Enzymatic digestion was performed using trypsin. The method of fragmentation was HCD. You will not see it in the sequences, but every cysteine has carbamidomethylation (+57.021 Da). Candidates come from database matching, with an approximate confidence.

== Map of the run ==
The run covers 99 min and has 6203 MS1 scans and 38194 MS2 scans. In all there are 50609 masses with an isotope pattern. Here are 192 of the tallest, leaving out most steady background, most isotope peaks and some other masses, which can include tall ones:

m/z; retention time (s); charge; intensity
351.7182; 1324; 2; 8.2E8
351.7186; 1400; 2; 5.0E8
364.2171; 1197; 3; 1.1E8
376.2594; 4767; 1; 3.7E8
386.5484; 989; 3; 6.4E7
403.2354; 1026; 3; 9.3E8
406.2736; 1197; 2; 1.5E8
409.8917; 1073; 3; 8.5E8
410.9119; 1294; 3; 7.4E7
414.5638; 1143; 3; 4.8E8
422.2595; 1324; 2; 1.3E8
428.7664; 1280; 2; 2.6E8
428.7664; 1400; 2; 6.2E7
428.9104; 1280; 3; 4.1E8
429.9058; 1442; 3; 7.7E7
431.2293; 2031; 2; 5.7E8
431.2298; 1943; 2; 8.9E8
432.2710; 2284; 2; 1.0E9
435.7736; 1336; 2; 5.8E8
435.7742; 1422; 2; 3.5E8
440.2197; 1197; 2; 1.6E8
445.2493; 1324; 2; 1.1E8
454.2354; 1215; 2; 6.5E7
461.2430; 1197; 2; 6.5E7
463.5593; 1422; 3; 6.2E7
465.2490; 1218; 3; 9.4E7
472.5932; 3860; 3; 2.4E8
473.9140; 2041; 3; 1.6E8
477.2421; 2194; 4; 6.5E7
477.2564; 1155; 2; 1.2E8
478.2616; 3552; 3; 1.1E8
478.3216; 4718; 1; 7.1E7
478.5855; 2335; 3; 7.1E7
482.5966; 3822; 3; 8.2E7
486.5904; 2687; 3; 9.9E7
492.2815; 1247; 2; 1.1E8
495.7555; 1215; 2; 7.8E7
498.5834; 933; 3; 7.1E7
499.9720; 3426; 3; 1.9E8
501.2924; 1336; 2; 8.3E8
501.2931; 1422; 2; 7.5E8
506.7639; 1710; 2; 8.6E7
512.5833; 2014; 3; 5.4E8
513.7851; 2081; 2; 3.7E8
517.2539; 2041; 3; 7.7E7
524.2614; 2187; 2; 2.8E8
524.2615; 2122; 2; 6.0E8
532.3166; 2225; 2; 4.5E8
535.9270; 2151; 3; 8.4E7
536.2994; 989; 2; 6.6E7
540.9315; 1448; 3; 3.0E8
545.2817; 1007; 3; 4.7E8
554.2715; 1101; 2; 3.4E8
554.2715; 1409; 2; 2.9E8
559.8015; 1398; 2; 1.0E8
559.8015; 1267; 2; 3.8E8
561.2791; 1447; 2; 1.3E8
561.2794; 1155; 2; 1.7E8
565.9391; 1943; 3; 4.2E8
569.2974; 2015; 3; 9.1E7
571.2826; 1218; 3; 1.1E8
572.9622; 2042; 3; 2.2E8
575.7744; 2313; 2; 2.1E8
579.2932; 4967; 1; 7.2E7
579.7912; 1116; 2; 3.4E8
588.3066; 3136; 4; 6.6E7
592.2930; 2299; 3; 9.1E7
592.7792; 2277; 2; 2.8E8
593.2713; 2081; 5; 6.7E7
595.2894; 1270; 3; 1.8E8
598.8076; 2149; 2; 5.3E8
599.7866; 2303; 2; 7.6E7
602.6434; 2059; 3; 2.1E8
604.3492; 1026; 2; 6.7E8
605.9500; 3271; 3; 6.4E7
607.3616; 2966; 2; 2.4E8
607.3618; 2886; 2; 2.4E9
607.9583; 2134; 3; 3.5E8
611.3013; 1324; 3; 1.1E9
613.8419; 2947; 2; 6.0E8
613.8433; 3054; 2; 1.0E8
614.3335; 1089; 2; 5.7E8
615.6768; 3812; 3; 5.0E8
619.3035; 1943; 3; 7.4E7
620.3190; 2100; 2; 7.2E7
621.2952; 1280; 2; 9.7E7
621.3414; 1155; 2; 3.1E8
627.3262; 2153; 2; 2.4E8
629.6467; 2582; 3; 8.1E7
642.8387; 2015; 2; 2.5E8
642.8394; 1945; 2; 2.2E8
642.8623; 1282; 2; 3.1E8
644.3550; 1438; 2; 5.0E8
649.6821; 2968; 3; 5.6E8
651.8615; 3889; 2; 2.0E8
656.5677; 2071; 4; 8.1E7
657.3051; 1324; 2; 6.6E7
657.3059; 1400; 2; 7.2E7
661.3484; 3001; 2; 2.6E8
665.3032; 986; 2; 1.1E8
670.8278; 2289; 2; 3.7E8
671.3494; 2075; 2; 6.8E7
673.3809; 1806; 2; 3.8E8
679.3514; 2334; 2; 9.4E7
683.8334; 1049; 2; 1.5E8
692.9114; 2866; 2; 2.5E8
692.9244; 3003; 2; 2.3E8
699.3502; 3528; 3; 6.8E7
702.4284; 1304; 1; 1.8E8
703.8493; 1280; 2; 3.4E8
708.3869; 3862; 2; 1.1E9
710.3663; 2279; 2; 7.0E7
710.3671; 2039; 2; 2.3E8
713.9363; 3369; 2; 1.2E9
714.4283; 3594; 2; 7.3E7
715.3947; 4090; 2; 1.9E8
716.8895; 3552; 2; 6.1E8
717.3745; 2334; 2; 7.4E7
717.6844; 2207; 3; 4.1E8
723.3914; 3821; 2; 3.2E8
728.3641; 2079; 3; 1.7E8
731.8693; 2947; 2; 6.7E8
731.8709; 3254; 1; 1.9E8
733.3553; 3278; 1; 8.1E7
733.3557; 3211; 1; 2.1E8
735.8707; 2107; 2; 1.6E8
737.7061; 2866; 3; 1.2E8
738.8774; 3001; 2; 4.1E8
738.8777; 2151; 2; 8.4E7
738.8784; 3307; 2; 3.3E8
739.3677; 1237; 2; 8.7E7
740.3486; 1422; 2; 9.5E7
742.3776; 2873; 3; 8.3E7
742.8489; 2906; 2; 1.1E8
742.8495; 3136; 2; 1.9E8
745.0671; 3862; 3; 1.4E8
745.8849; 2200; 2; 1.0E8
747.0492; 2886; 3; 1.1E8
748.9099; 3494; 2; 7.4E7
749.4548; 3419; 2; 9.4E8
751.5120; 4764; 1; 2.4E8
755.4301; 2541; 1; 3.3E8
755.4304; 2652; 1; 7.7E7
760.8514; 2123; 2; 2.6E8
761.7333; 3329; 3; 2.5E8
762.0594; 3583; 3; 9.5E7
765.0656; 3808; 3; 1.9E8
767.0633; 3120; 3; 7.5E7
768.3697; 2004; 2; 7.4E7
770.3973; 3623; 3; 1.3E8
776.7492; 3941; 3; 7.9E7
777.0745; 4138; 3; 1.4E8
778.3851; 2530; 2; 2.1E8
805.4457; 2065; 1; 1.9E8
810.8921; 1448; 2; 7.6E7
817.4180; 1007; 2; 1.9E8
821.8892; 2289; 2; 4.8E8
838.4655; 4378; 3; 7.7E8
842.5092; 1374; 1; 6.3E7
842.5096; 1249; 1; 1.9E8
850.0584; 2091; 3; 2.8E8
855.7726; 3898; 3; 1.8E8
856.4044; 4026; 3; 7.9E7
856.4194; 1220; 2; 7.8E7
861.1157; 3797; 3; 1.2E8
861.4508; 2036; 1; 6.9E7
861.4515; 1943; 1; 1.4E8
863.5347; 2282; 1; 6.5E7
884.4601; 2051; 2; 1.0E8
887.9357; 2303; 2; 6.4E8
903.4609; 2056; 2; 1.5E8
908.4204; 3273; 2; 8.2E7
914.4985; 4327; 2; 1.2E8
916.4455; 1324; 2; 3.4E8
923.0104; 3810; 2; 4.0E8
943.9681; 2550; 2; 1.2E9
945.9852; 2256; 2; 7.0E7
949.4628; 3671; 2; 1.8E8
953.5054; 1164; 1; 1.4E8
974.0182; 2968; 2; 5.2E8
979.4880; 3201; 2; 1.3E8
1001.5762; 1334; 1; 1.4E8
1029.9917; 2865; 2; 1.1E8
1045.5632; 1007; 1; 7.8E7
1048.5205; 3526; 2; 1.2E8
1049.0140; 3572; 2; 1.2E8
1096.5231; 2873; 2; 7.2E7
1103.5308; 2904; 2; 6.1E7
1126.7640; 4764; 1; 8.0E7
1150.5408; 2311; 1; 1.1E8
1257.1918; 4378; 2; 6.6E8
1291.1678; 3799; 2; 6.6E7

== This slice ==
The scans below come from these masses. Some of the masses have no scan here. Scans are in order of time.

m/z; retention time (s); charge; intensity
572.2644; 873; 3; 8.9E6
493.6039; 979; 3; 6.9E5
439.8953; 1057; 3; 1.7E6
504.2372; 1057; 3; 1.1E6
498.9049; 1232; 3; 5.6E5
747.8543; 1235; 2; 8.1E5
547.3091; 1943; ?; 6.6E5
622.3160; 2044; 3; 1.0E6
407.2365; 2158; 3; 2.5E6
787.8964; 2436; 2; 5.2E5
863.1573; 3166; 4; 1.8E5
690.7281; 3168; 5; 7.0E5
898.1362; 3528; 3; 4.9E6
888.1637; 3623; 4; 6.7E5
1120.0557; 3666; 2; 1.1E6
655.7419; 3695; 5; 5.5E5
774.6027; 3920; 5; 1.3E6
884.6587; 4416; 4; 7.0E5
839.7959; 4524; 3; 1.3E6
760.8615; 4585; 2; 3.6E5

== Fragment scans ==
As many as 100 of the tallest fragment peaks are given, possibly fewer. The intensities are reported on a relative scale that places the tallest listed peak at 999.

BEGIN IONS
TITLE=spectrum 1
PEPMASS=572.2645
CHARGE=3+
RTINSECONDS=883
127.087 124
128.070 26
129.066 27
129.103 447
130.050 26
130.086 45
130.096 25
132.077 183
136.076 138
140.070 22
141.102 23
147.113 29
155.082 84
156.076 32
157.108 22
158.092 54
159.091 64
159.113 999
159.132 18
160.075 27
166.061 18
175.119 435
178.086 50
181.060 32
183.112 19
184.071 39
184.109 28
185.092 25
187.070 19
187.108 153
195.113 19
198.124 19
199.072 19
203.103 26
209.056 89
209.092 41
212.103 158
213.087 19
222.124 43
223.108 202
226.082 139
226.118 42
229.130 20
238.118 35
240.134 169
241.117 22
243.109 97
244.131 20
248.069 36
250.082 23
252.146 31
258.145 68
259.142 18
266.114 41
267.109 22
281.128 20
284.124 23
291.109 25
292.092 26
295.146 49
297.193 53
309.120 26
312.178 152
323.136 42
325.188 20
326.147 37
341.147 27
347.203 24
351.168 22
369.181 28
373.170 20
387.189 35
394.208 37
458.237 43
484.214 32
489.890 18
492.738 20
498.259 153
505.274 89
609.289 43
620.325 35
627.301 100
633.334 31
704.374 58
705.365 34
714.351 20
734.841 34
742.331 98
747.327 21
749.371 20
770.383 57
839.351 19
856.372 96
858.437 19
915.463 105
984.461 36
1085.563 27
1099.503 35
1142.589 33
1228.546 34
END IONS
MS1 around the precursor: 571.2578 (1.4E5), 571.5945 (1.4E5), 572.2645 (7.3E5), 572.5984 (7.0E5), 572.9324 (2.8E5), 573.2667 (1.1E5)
ID: [Carbamyl]-SVEKEDKNDEWHR
Assignment confidence: 50%
Also possible: SVEK[Carbamyl]EDKNDEWHR (30%)
Peaks accounted for (top candidate): 175.119 -> y1, 312.178 -> y2, 498.259 -> y3, 627.301 -> y4, 742.331 -> y5, 856.372 -> y6, 984.461 -> y7, 492.738 -> y7^2, 1099.503 -> y8, 1228.546 -> y9, 244.131 -> b4^2, 157.108 -> y1-H2O, 158.092 -> y1-NH3, 241.117 -> y3-NH3^2, 609.289 -> y4-H2O, 839.351 -> y6-NH3, 212.103 -> b2-H2O, 341.147 -> b3-H2O, 369.181 -> EKE-H2O internal, 373.170 -> KED internal, 387.189 -> EKE internal, 159.091 -> immonium W

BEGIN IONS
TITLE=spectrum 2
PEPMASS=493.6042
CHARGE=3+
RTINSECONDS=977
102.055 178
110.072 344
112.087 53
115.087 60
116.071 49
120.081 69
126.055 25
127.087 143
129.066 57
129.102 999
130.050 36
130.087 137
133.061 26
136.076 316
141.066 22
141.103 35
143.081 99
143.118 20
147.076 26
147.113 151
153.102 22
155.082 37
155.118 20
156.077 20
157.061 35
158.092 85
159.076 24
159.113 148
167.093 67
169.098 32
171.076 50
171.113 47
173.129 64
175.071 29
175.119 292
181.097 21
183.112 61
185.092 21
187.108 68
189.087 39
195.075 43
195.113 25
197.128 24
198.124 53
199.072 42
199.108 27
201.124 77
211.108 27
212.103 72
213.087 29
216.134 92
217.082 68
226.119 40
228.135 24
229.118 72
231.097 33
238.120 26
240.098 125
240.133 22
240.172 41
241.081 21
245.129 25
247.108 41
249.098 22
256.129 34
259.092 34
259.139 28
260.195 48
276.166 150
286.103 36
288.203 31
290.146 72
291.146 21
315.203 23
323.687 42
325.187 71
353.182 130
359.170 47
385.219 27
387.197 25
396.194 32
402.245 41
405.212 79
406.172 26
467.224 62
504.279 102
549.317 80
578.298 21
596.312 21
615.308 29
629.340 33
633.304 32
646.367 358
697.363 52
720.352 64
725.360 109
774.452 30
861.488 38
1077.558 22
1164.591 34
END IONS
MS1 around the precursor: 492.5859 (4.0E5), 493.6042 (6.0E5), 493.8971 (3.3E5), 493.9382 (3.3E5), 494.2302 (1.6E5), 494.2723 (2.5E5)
ID: KSVSSESKPFNLR
Assignment confidence: 95%
Peaks accounted for: 175.119 -> y1, 288.203 -> y2, 402.245 -> y3, 549.317 -> y4, 646.367 -> y5, 323.687 -> y5^2, 861.488 -> y7, 1164.591 -> y10, 216.134 -> b2, 315.203 -> b3, 1077.558 -> b10, 158.092 -> y1-NH3, 385.219 -> y3-NH3, 629.340 -> y5-NH3, 198.124 -> b2-H2O, 199.108 -> b2-NH3, 102.055 -> immonium E, 112.087 -> immonium R-NH3, 120.081 -> immonium F

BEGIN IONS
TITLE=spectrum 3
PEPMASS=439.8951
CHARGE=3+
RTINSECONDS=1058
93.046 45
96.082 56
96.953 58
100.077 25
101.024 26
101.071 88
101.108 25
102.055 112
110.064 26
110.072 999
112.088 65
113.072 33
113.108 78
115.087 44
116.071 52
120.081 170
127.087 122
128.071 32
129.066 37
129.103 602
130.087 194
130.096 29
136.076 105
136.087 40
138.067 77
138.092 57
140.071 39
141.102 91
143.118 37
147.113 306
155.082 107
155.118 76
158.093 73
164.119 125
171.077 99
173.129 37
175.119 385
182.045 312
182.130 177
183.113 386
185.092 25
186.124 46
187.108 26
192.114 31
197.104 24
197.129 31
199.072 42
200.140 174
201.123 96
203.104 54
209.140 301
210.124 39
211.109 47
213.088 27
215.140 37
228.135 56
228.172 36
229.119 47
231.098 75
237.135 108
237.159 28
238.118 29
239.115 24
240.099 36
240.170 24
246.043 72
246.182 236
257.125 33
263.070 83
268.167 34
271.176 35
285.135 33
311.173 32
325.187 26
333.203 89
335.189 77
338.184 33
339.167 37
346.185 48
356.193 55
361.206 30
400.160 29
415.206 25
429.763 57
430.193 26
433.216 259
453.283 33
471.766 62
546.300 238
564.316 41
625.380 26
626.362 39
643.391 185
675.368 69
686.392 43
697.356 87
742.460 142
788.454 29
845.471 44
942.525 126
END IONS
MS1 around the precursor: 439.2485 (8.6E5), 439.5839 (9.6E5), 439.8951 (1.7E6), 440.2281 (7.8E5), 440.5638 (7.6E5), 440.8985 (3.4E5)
ID: LDM[Oxidation]PGLGKEDVK
Assignment confidence: 90%
Peaks accounted for: 147.113 -> y1, 246.182 -> y2, 361.206 -> y3, 675.368 -> y6, 338.184 -> y6^2, 788.454 -> y7, 845.471 -> y8, 942.525 -> y9, 471.766 -> y9^2, 229.119 -> b2, 129.103 -> y1-H2O, 130.087 -> y1-NH3, 228.172 -> y2-H2O, 211.109 -> b2-H2O, 201.123 -> a2, 101.108 -> immonium K, 102.055 -> immonium E

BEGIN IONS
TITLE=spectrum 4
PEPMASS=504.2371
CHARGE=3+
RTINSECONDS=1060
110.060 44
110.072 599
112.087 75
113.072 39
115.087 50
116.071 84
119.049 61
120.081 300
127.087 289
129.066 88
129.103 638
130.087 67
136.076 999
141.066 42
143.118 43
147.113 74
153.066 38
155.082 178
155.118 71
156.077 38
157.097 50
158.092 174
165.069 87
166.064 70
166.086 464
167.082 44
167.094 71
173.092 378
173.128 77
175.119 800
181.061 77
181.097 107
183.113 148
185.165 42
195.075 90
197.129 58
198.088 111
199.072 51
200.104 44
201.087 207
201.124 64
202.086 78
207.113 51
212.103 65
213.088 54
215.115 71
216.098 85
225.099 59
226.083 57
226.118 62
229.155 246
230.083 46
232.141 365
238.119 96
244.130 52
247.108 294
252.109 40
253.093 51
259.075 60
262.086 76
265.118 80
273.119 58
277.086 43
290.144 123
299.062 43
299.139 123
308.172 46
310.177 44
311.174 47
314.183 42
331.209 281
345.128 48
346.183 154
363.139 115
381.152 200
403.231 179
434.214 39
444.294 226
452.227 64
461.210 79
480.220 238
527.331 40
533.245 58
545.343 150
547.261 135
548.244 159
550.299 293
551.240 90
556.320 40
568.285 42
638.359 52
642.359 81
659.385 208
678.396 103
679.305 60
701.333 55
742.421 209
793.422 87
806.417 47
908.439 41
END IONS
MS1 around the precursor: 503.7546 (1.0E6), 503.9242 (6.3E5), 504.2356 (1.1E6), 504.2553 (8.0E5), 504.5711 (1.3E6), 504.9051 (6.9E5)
ID: VM[Oxidation]QNNDDKFLDR
Assignment confidence: 99%
Peaks accounted for: 175.119 -> y1, 290.144 -> y2, 403.231 -> y3, 550.299 -> y4, 678.396 -> y5, 793.422 -> y6, 908.439 -> y7, 247.108 -> b2, 158.092 -> y1-NH3, 273.119 -> y2-NH3, 183.113 -> b2-CH4SO, 311.174 -> b3-CH4SO, 112.087 -> immonium R-NH3, 120.081 -> immonium F
Probably co-isolated: AEM[Oxidation]NTLVGR, 2+, precursor 503.75. Ions: 201.087 -> b2, 232.141 -> y2, 331.209 -> y3, 444.294 -> y4, 545.343 -> y5, 659.385 -> y6, 806.417 -> y7

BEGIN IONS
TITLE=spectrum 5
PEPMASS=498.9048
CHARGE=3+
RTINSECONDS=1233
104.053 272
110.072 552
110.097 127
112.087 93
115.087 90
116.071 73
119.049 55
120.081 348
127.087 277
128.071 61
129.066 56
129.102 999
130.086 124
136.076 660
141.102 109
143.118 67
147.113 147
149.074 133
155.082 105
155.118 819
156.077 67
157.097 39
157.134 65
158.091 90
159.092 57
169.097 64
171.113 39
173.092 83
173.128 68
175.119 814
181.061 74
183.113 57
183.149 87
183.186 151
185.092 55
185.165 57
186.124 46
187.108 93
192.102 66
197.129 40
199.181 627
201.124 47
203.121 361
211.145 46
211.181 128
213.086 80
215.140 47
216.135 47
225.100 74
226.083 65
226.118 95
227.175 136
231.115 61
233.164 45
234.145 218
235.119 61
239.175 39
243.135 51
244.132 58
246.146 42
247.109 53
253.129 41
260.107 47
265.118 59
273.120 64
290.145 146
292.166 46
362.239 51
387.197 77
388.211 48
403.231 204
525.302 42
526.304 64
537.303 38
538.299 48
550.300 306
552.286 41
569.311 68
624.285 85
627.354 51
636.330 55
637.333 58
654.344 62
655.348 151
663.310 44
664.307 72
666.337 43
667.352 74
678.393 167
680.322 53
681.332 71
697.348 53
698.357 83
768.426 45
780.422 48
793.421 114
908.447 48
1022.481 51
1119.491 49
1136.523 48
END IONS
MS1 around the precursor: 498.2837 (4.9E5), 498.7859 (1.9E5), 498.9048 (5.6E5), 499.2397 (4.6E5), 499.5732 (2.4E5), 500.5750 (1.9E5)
Against scan 4, this peptide measures about 16.00 Da lighter. Recurring here: that scan's y1, y2, y3, y4, y5, y6 and y7. Moved by the same mass: that scan's b2 to 231.115.
ID: VMQNNDDKFLDR
Assignment confidence: 99%
Peaks accounted for: 175.119 -> y1, 290.145 -> y2, 403.231 -> y3, 550.300 -> y4, 678.393 -> y5, 793.421 -> y6, 908.447 -> y7, 1022.481 -> y8, 1136.523 -> y9, 231.115 -> b2, 158.091 -> y1-NH3, 273.120 -> y2-NH3, 388.211 -> y6-H2O^2, 1119.491 -> y9-NH3, 624.285 -> y10-NH3^2, 203.121 -> a2, 104.053 -> immonium M, 112.087 -> immonium R-NH3, 120.081 -> immonium F

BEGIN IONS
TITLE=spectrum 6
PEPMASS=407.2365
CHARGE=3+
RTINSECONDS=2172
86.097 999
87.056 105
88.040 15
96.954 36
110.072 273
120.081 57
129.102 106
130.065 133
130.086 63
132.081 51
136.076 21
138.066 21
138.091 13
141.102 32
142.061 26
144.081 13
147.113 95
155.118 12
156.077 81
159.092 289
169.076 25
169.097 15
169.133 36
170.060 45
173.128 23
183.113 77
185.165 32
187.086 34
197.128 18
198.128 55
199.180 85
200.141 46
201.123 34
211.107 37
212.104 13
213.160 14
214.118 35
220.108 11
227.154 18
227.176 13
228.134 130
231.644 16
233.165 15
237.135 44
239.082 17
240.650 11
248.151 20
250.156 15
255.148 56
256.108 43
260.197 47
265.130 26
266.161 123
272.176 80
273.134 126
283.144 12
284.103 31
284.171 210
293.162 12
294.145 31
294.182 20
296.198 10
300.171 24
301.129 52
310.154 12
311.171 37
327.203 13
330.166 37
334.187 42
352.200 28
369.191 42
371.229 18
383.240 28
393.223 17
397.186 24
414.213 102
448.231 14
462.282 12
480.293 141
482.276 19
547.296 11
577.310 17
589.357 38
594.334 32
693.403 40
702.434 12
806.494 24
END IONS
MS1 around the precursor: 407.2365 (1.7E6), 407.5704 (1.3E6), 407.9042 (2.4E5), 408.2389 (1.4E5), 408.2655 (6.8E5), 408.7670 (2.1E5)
ID: INWLVNPVHK
Assignment confidence: 99%
Peaks accounted for: 147.113 -> y1, 284.171 -> y2, 383.240 -> y3, 480.293 -> y4, 240.650 -> y4^2, 594.334 -> y5, 693.403 -> y6, 806.494 -> y7, 228.134 -> b2, 414.213 -> b3, 129.102 -> y1-H2O, 130.086 -> y1-NH3, 266.161 -> y2-H2O, 462.282 -> y4-H2O, 577.310 -> y5-NH3, 211.107 -> b2-NH3, 397.186 -> b3-NH3, 200.141 -> a2, 169.133 -> PV-CO internal, 185.165 -> LV-CO internal, 197.128 -> PV internal, 212.104 -> NP internal, 213.160 -> LV internal, 214.118 -> VN internal, 237.135 -> VH internal, 272.176 -> WL-CO internal, 273.134 -> NW-CO internal, 300.171 -> WL internal, 301.129 -> NW internal, 311.171 -> VNP internal, 327.203 -> LVN internal, 334.187 -> PVH internal, 448.231 -> NPVH internal, 86.097 -> immonium L/I, 87.056 -> immonium N, 110.072 -> immonium H, 159.092 -> immonium W

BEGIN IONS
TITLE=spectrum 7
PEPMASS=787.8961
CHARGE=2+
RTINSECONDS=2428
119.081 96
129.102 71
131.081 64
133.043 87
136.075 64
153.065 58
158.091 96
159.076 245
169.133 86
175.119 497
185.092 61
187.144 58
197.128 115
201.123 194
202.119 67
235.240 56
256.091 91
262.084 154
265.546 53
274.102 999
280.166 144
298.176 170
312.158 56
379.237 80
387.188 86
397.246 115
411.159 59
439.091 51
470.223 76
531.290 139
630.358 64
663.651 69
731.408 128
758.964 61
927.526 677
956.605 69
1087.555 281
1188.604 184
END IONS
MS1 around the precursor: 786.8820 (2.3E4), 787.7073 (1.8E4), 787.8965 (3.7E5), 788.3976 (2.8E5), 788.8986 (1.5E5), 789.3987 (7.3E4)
ID: TGDLTCPVTVLQDR
Assignment confidence: 99%
Peaks accounted for: 175.119 -> y1, 531.290 -> y4, 630.358 -> y5, 731.408 -> y6, 927.526 -> y8, 1087.555 -> y9, 1188.604 -> y10, 159.076 -> b2, 274.102 -> b3, 387.188 -> b4, 158.091 -> y1-NH3, 256.091 -> b3-H2O, 470.223 -> b5-H2O, 131.081 -> a2, 169.133 -> PV-CO internal, 197.128 -> PV internal, 201.123 -> VT internal, 262.084 -> TC internal, 280.166 -> PVT-H2O internal, 298.176 -> PVT internal, 397.246 -> PVTV internal, 133.043 -> immonium C(cam)

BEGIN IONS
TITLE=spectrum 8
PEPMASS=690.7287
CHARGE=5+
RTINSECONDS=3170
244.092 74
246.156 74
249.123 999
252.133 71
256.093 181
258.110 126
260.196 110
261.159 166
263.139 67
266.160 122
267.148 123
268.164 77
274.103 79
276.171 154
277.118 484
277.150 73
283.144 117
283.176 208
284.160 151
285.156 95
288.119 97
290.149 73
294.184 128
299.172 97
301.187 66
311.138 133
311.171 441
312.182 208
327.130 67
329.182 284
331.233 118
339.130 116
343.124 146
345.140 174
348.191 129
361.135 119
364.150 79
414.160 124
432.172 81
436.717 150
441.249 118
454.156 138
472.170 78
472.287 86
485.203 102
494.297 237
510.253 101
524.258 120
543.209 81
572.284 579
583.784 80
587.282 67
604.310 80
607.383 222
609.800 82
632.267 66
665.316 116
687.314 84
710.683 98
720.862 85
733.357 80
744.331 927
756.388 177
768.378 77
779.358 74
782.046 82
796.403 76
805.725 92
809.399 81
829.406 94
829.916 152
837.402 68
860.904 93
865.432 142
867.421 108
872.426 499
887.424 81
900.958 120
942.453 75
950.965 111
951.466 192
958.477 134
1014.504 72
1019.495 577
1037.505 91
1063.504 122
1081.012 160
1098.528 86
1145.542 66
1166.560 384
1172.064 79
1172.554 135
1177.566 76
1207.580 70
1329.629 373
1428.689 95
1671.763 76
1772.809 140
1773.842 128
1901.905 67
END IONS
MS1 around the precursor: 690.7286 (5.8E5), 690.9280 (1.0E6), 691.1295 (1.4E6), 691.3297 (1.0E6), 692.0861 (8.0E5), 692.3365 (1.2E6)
ID: NTIFESGTDAAFASHKTNEVYFFKGDYYAR
Assignment confidence: 99%
Peaks accounted for: 246.156 -> y2, 572.284 -> y4, 687.314 -> y5, 744.331 -> y6, 872.426 -> y7, 436.717 -> y7^2, 1019.495 -> y8, 510.253 -> y8^2, 1166.560 -> y9, 583.784 -> y9^2, 1329.629 -> y10, 665.316 -> y10^2, 1428.689 -> y11, 950.965 -> y15^2, 1098.528 -> y18^2, 1172.064 -> y19^2, 1207.580 -> y20^2, 329.182 -> b3, 942.453 -> y15-NH3^2, 311.171 -> b3-H2O, 587.282 -> b5-H2O, 301.187 -> a3, 256.093 -> ESG-H2O internal, 258.110 -> DAA internal, 274.103 -> ESG internal, 288.119 -> TDA internal, 290.149 -> AAF internal, 327.130 -> TNE-H2O internal, 345.140 -> TNE internal, 361.135 -> SGTD internal, 364.150 -> FES internal, 951.466 -> y15^2 13C

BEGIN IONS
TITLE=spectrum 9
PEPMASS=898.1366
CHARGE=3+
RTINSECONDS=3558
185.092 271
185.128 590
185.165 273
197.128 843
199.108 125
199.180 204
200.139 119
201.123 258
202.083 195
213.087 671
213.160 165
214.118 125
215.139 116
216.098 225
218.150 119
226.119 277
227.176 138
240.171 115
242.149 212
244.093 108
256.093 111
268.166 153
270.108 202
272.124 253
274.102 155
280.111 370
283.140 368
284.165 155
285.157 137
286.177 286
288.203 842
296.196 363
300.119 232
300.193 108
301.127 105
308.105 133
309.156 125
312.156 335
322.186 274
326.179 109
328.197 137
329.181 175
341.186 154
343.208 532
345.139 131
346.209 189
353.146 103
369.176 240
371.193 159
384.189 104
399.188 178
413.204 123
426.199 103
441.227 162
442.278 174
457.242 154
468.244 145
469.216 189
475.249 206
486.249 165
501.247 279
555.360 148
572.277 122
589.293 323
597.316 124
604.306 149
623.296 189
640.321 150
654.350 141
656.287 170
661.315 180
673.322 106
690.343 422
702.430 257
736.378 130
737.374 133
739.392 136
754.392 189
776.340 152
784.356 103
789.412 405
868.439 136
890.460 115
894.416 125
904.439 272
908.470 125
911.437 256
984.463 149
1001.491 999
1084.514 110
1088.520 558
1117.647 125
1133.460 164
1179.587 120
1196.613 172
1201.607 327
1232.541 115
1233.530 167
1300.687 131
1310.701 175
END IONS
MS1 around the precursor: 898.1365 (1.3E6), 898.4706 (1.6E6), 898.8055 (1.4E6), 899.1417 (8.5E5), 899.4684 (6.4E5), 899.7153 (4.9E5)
ID: not identified

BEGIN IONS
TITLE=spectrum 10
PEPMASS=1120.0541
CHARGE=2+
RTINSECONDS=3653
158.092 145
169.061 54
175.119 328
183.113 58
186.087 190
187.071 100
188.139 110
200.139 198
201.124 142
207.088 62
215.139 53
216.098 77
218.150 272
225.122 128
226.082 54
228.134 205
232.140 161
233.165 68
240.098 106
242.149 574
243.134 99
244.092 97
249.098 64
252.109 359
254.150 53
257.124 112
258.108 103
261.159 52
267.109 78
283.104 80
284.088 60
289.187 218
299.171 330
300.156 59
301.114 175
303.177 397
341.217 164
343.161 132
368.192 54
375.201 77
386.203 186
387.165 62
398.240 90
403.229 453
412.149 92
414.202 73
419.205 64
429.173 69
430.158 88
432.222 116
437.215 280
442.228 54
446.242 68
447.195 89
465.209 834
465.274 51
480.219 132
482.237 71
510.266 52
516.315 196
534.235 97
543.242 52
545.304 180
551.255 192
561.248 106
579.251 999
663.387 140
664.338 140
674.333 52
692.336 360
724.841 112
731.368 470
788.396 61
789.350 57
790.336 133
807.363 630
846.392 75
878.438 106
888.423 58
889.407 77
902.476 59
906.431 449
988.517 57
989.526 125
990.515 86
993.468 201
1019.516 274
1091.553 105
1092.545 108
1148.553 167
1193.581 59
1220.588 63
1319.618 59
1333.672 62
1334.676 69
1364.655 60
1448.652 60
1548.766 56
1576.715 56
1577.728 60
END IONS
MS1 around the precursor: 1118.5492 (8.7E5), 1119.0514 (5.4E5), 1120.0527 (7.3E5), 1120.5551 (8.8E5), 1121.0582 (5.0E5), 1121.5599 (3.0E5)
ID: unassigned

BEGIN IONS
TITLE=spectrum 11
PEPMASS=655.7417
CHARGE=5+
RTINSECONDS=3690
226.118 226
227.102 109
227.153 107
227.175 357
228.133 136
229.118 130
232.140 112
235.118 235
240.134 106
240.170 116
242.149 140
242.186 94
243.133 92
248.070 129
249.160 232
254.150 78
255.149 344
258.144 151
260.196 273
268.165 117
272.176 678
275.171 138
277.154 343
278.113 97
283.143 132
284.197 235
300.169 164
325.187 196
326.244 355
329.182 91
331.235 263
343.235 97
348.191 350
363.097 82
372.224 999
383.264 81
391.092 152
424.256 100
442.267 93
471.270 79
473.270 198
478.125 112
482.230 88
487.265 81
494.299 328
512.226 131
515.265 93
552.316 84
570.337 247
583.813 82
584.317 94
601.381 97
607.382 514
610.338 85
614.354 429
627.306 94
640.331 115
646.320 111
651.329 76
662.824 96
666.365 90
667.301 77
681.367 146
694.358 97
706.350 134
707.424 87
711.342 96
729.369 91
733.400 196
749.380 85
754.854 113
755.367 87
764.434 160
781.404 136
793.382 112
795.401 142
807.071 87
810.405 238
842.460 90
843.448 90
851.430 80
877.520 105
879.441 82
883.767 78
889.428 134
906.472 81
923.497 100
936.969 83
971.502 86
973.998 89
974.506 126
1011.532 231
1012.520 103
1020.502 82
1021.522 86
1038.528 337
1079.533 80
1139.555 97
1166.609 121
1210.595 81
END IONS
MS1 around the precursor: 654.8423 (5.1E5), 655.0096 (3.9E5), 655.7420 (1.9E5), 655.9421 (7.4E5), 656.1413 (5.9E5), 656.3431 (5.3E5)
ID: VLLLGLSCDDLESHKEWIKDIEAHTPGAK
Assignment confidence: 99%
Peaks accounted for: 275.171 -> y3, 372.224 -> y4, 473.270 -> y5, 610.338 -> y6, 681.367 -> y7, 810.405 -> y8, 923.497 -> y9, 1038.528 -> y10, 1166.609 -> y11, 583.813 -> y11^2, 733.400 -> y13^2, 973.998 -> y17^2, 807.071 -> y21^3, 889.428 -> y23^3, 1021.522 -> y27^3, 326.244 -> b3, 258.144 -> y3-NH3, 228.133 -> y5-H2O^2, 793.382 -> y8-NH3, 906.472 -> y9-NH3, 1020.502 -> y10-H2O, 226.118 -> PGA internal, 284.197 -> LLG internal, 363.097 -> SCD internal, 391.092 -> CDD internal, 478.125 -> SCDD internal, 584.317 -> y11^2 13C, 974.506 -> y17^2 13C

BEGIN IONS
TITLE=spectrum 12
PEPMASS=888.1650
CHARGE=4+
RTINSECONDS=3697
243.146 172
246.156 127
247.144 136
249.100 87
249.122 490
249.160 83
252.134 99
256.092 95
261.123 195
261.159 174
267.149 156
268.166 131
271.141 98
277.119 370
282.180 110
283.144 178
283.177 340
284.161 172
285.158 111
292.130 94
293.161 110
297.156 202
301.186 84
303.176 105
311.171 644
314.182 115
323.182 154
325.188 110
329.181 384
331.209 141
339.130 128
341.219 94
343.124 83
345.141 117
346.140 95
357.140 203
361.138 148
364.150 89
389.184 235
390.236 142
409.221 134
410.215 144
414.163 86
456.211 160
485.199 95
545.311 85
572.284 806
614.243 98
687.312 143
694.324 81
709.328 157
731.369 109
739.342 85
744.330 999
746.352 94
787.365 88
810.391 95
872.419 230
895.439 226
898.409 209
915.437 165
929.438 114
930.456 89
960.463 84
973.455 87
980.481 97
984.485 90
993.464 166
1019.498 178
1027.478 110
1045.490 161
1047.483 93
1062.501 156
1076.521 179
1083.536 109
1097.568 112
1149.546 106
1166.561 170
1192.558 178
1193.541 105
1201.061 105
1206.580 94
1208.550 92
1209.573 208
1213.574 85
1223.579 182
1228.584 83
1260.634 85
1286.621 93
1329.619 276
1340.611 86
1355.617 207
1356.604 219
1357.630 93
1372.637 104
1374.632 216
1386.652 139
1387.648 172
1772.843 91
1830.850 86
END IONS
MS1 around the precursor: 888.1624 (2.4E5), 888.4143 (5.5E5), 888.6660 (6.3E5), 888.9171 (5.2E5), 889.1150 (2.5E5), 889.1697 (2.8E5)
ID: NTIFESGTDAAFASHK[Succinyl]TNEVYFFKGDYYAR
Assignment confidence: 30%
Peaks accounted for: 246.156 -> y2, 409.221 -> y3, 572.284 -> y4, 687.312 -> y5, 744.330 -> y6, 872.419 -> y7, 1019.498 -> y8, 1166.561 -> y9, 1329.619 -> y10, 1772.843 -> y14, 329.181 -> b3, 1192.558 -> b21^2, 993.464 -> b26^3, 364.150 -> y6-NH3^2, 1149.546 -> y9-NH3, 1213.574 -> y19-NH3^2, 311.171 -> b3-H2O, 301.186 -> a3, 345.141 -> TNE internal, 361.138 -> SGTD internal

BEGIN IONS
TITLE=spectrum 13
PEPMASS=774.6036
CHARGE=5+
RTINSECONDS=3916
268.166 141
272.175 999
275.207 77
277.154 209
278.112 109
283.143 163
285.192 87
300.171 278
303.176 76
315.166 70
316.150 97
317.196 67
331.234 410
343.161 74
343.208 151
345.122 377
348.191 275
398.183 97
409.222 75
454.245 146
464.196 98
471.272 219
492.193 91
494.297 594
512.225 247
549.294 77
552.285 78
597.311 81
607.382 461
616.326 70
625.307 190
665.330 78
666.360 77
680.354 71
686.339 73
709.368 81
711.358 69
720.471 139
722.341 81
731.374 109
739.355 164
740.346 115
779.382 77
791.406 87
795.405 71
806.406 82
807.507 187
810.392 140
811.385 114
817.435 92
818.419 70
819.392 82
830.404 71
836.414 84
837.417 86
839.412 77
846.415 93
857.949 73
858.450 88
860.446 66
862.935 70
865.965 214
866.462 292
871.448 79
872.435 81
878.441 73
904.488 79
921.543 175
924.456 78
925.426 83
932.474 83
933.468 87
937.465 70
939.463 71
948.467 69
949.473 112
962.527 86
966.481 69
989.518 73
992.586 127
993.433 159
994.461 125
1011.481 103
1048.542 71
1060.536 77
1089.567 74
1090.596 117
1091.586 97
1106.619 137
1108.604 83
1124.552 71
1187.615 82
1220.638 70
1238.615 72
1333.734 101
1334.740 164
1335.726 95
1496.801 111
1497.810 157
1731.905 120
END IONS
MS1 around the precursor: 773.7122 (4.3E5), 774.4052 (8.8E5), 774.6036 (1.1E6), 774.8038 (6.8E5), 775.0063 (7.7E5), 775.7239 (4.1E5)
ID: none found

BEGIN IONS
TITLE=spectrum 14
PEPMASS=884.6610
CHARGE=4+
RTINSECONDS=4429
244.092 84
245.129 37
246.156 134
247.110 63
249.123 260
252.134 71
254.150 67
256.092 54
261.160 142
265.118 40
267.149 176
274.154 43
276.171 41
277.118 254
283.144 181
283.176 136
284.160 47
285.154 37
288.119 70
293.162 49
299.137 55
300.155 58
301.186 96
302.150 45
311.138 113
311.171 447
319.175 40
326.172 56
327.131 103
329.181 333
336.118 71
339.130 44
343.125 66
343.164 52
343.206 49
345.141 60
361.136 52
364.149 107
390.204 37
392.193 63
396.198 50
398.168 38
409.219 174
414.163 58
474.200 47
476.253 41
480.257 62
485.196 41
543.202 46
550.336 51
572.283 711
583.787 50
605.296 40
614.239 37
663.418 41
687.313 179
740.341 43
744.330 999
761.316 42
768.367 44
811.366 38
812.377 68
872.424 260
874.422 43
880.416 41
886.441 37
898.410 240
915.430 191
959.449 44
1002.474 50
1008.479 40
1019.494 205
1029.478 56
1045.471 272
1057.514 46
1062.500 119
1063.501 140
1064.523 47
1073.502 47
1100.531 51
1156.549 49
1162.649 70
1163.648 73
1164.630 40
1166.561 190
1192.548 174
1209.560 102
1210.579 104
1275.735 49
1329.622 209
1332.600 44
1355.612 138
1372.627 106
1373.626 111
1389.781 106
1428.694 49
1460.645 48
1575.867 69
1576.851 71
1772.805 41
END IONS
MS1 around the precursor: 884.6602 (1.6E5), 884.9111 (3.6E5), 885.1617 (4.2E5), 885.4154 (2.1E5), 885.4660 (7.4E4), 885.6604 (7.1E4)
Against scan 8, the neutral mass is about 86.01 Da heavier. Shared peaks include that scan's y5, y6, y7, y8, y9, y9^2, y10 and y11.
ID: NTIFESGTDAAFASHK[hydroxyisobutyryl]TNEVYFFKGDYYAR
Assignment confidence: 80%
Peaks accounted for: 246.156 -> y2, 409.219 -> y3, 572.283 -> y4, 687.313 -> y5, 744.330 -> y6, 872.424 -> y7, 1019.494 -> y8, 1166.561 -> y9, 583.787 -> y9^2, 1329.622 -> y10, 1428.694 -> y11, 1062.500 -> y16^2, 329.181 -> b3, 476.253 -> b4, 605.296 -> b5, 1332.600 -> b23^2, 392.193 -> y3-NH3, 1002.474 -> y8-NH3, 311.171 -> b3-H2O, 1045.471 -> b19-H2O^2, 301.186 -> a3, 880.416 -> prec-NH3^4, 244.092 -> NE internal, 249.123 -> FE-CO internal, 261.160 -> IF internal, 276.171 -> FK internal, 277.118 -> FE internal, 283.144 -> YF-CO internal, 288.119 -> TDA internal, 299.137 -> YY-CO internal, 311.138 -> YF internal, 327.131 -> YY internal, 336.118 -> GDY internal, 343.164 -> NEV internal, 345.141 -> TNE internal, 361.136 -> SGTD internal, 364.149 -> FES internal, 390.204 -> IFE internal, 398.168 -> YYA internal, 480.257 -> FFKG internal

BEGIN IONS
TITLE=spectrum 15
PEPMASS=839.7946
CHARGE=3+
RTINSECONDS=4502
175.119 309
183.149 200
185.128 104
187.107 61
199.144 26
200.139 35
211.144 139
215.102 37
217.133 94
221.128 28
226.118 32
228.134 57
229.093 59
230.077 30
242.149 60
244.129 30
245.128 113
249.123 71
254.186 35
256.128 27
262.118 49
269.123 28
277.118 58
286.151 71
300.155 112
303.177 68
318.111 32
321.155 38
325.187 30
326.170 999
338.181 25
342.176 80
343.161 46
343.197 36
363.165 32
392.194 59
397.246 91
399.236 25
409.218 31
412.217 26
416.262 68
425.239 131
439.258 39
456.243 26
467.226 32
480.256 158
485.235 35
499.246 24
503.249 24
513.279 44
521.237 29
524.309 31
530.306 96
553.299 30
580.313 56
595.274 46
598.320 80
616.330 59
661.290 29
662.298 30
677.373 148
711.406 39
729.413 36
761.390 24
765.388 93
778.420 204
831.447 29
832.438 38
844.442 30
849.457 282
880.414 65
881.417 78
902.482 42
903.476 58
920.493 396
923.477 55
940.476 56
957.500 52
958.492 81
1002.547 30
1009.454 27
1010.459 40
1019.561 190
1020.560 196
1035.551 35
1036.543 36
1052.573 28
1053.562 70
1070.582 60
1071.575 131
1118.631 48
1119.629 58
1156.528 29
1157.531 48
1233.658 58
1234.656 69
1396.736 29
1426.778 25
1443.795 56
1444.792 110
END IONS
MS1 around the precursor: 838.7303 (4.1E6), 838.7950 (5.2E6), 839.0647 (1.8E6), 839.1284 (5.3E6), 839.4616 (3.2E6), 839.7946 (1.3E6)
ID: LAGTSSVINDLPLDVVAATFNLER with an M+2 precursor
Assignment confidence: 90%
Peaks accounted for: 175.119 -> y1, 1020.560 -> y9, 1119.629 -> y10, 1234.656 -> y11, 1444.792 -> y13, 185.128 -> b2, 242.149 -> b3, 343.197 -> b4, 616.330 -> b7, 729.413 -> b8, 958.492 -> b10, 1071.575 -> b11, 1396.736 -> b14, 286.151 -> y2-H2O, 399.236 -> y3-H2O, 513.279 -> y4-H2O, 761.390 -> y6-H2O, 832.438 -> y7-H2O, 903.476 -> y8-H2O, 1002.547 -> y9-H2O, 1426.778 -> y13-H2O, 325.187 -> b4-H2O, 412.217 -> b5-H2O, 499.246 -> b6-H2O, 598.320 -> b7-H2O, 711.406 -> b8-H2O, 940.476 -> b10-H2O, 1053.562 -> b11-H2O, 226.118 -> AAT-H2O internal, 244.129 -> AAT internal, 326.170 -> DLP internal, 343.161 -> IND internal, 363.165 -> TFN internal, 425.239 -> PLDV internal, 439.258 -> DLPL internal, 456.243 -> INDL internal, 524.309 -> PLDVV internal

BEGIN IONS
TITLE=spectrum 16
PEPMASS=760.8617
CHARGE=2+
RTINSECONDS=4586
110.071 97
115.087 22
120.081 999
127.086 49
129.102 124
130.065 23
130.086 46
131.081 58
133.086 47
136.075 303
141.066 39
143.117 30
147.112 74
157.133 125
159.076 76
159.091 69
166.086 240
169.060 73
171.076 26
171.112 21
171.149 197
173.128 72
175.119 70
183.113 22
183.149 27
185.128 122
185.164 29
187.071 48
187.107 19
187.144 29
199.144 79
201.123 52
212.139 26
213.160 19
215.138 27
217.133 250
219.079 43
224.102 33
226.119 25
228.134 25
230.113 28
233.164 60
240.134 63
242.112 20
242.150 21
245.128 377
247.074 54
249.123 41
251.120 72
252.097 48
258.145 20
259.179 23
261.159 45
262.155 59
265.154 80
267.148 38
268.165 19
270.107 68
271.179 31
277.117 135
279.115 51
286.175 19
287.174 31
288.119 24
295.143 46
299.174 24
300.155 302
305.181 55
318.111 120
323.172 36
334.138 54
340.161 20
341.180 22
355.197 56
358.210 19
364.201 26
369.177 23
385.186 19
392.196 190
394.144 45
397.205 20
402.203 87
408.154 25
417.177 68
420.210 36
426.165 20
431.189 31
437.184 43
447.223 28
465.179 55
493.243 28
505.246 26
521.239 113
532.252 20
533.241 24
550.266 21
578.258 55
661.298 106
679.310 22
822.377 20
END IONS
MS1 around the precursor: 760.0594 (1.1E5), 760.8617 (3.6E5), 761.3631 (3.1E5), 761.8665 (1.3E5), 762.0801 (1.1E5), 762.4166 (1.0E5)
ID: IADMFPFFEGTVF
Assignment confidence: 75%
Peaks accounted for: 166.086 -> y1, 265.154 -> y2, 185.128 -> b2, 300.155 -> b3, 578.258 -> b5, 822.377 -> b7, 157.133 -> a2, 550.266 -> a5, 240.134 -> GTV-H2O internal, 258.145 -> GTV internal, 270.107 -> EGT-H2O internal, 288.119 -> EGT internal, 318.111 -> ADM internal, 334.138 -> FEG internal, 392.196 -> FPF internal, 394.144 -> DMF internal, 465.179 -> ADMF internal, 521.239 -> PFFE internal, 679.310 -> PFFEGT internal, 120.081 -> immonium F

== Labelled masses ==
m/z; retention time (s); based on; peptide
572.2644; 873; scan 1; [Carbamyl]-SVEKEDKNDEWHR (site uncertain)
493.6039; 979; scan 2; KSVSSESKPFNLR
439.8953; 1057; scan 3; LDM[Oxidation]PGLGKEDVK
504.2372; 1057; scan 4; VM[Oxidation]QNNDDKFLDR
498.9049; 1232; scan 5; VMQNNDDKFLDR
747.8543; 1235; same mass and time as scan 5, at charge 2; VMQNNDDKFLDR
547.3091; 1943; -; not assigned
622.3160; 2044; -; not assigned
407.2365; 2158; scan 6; INWLVNPVHK
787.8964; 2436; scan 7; TGDLTCPVTVLQDR
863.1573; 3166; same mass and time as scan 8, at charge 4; NTIFESGTDAAFASHKTNEVYFFKGDYYAR
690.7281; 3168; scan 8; NTIFESGTDAAFASHKTNEVYFFKGDYYAR
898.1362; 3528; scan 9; not assigned
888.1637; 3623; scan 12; NTIFESGTDAAFASHK[Succinyl]TNEVYFFKGDYYAR (only a guess)
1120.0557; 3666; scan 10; not assigned
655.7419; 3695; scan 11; VLLLGLSCDDLESHKEWIKDIEAHTPGAK
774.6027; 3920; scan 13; not assigned
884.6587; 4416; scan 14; NTIFESGTDAAFASHK[hydroxyisobutyryl]TNEVYFFKGDYYAR (uncertain)
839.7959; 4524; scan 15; LAGTSSVINDLPLDVVAATFNLER with an M+2 precursor
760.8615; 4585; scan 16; IADMFPFFEGTVF (uncertain)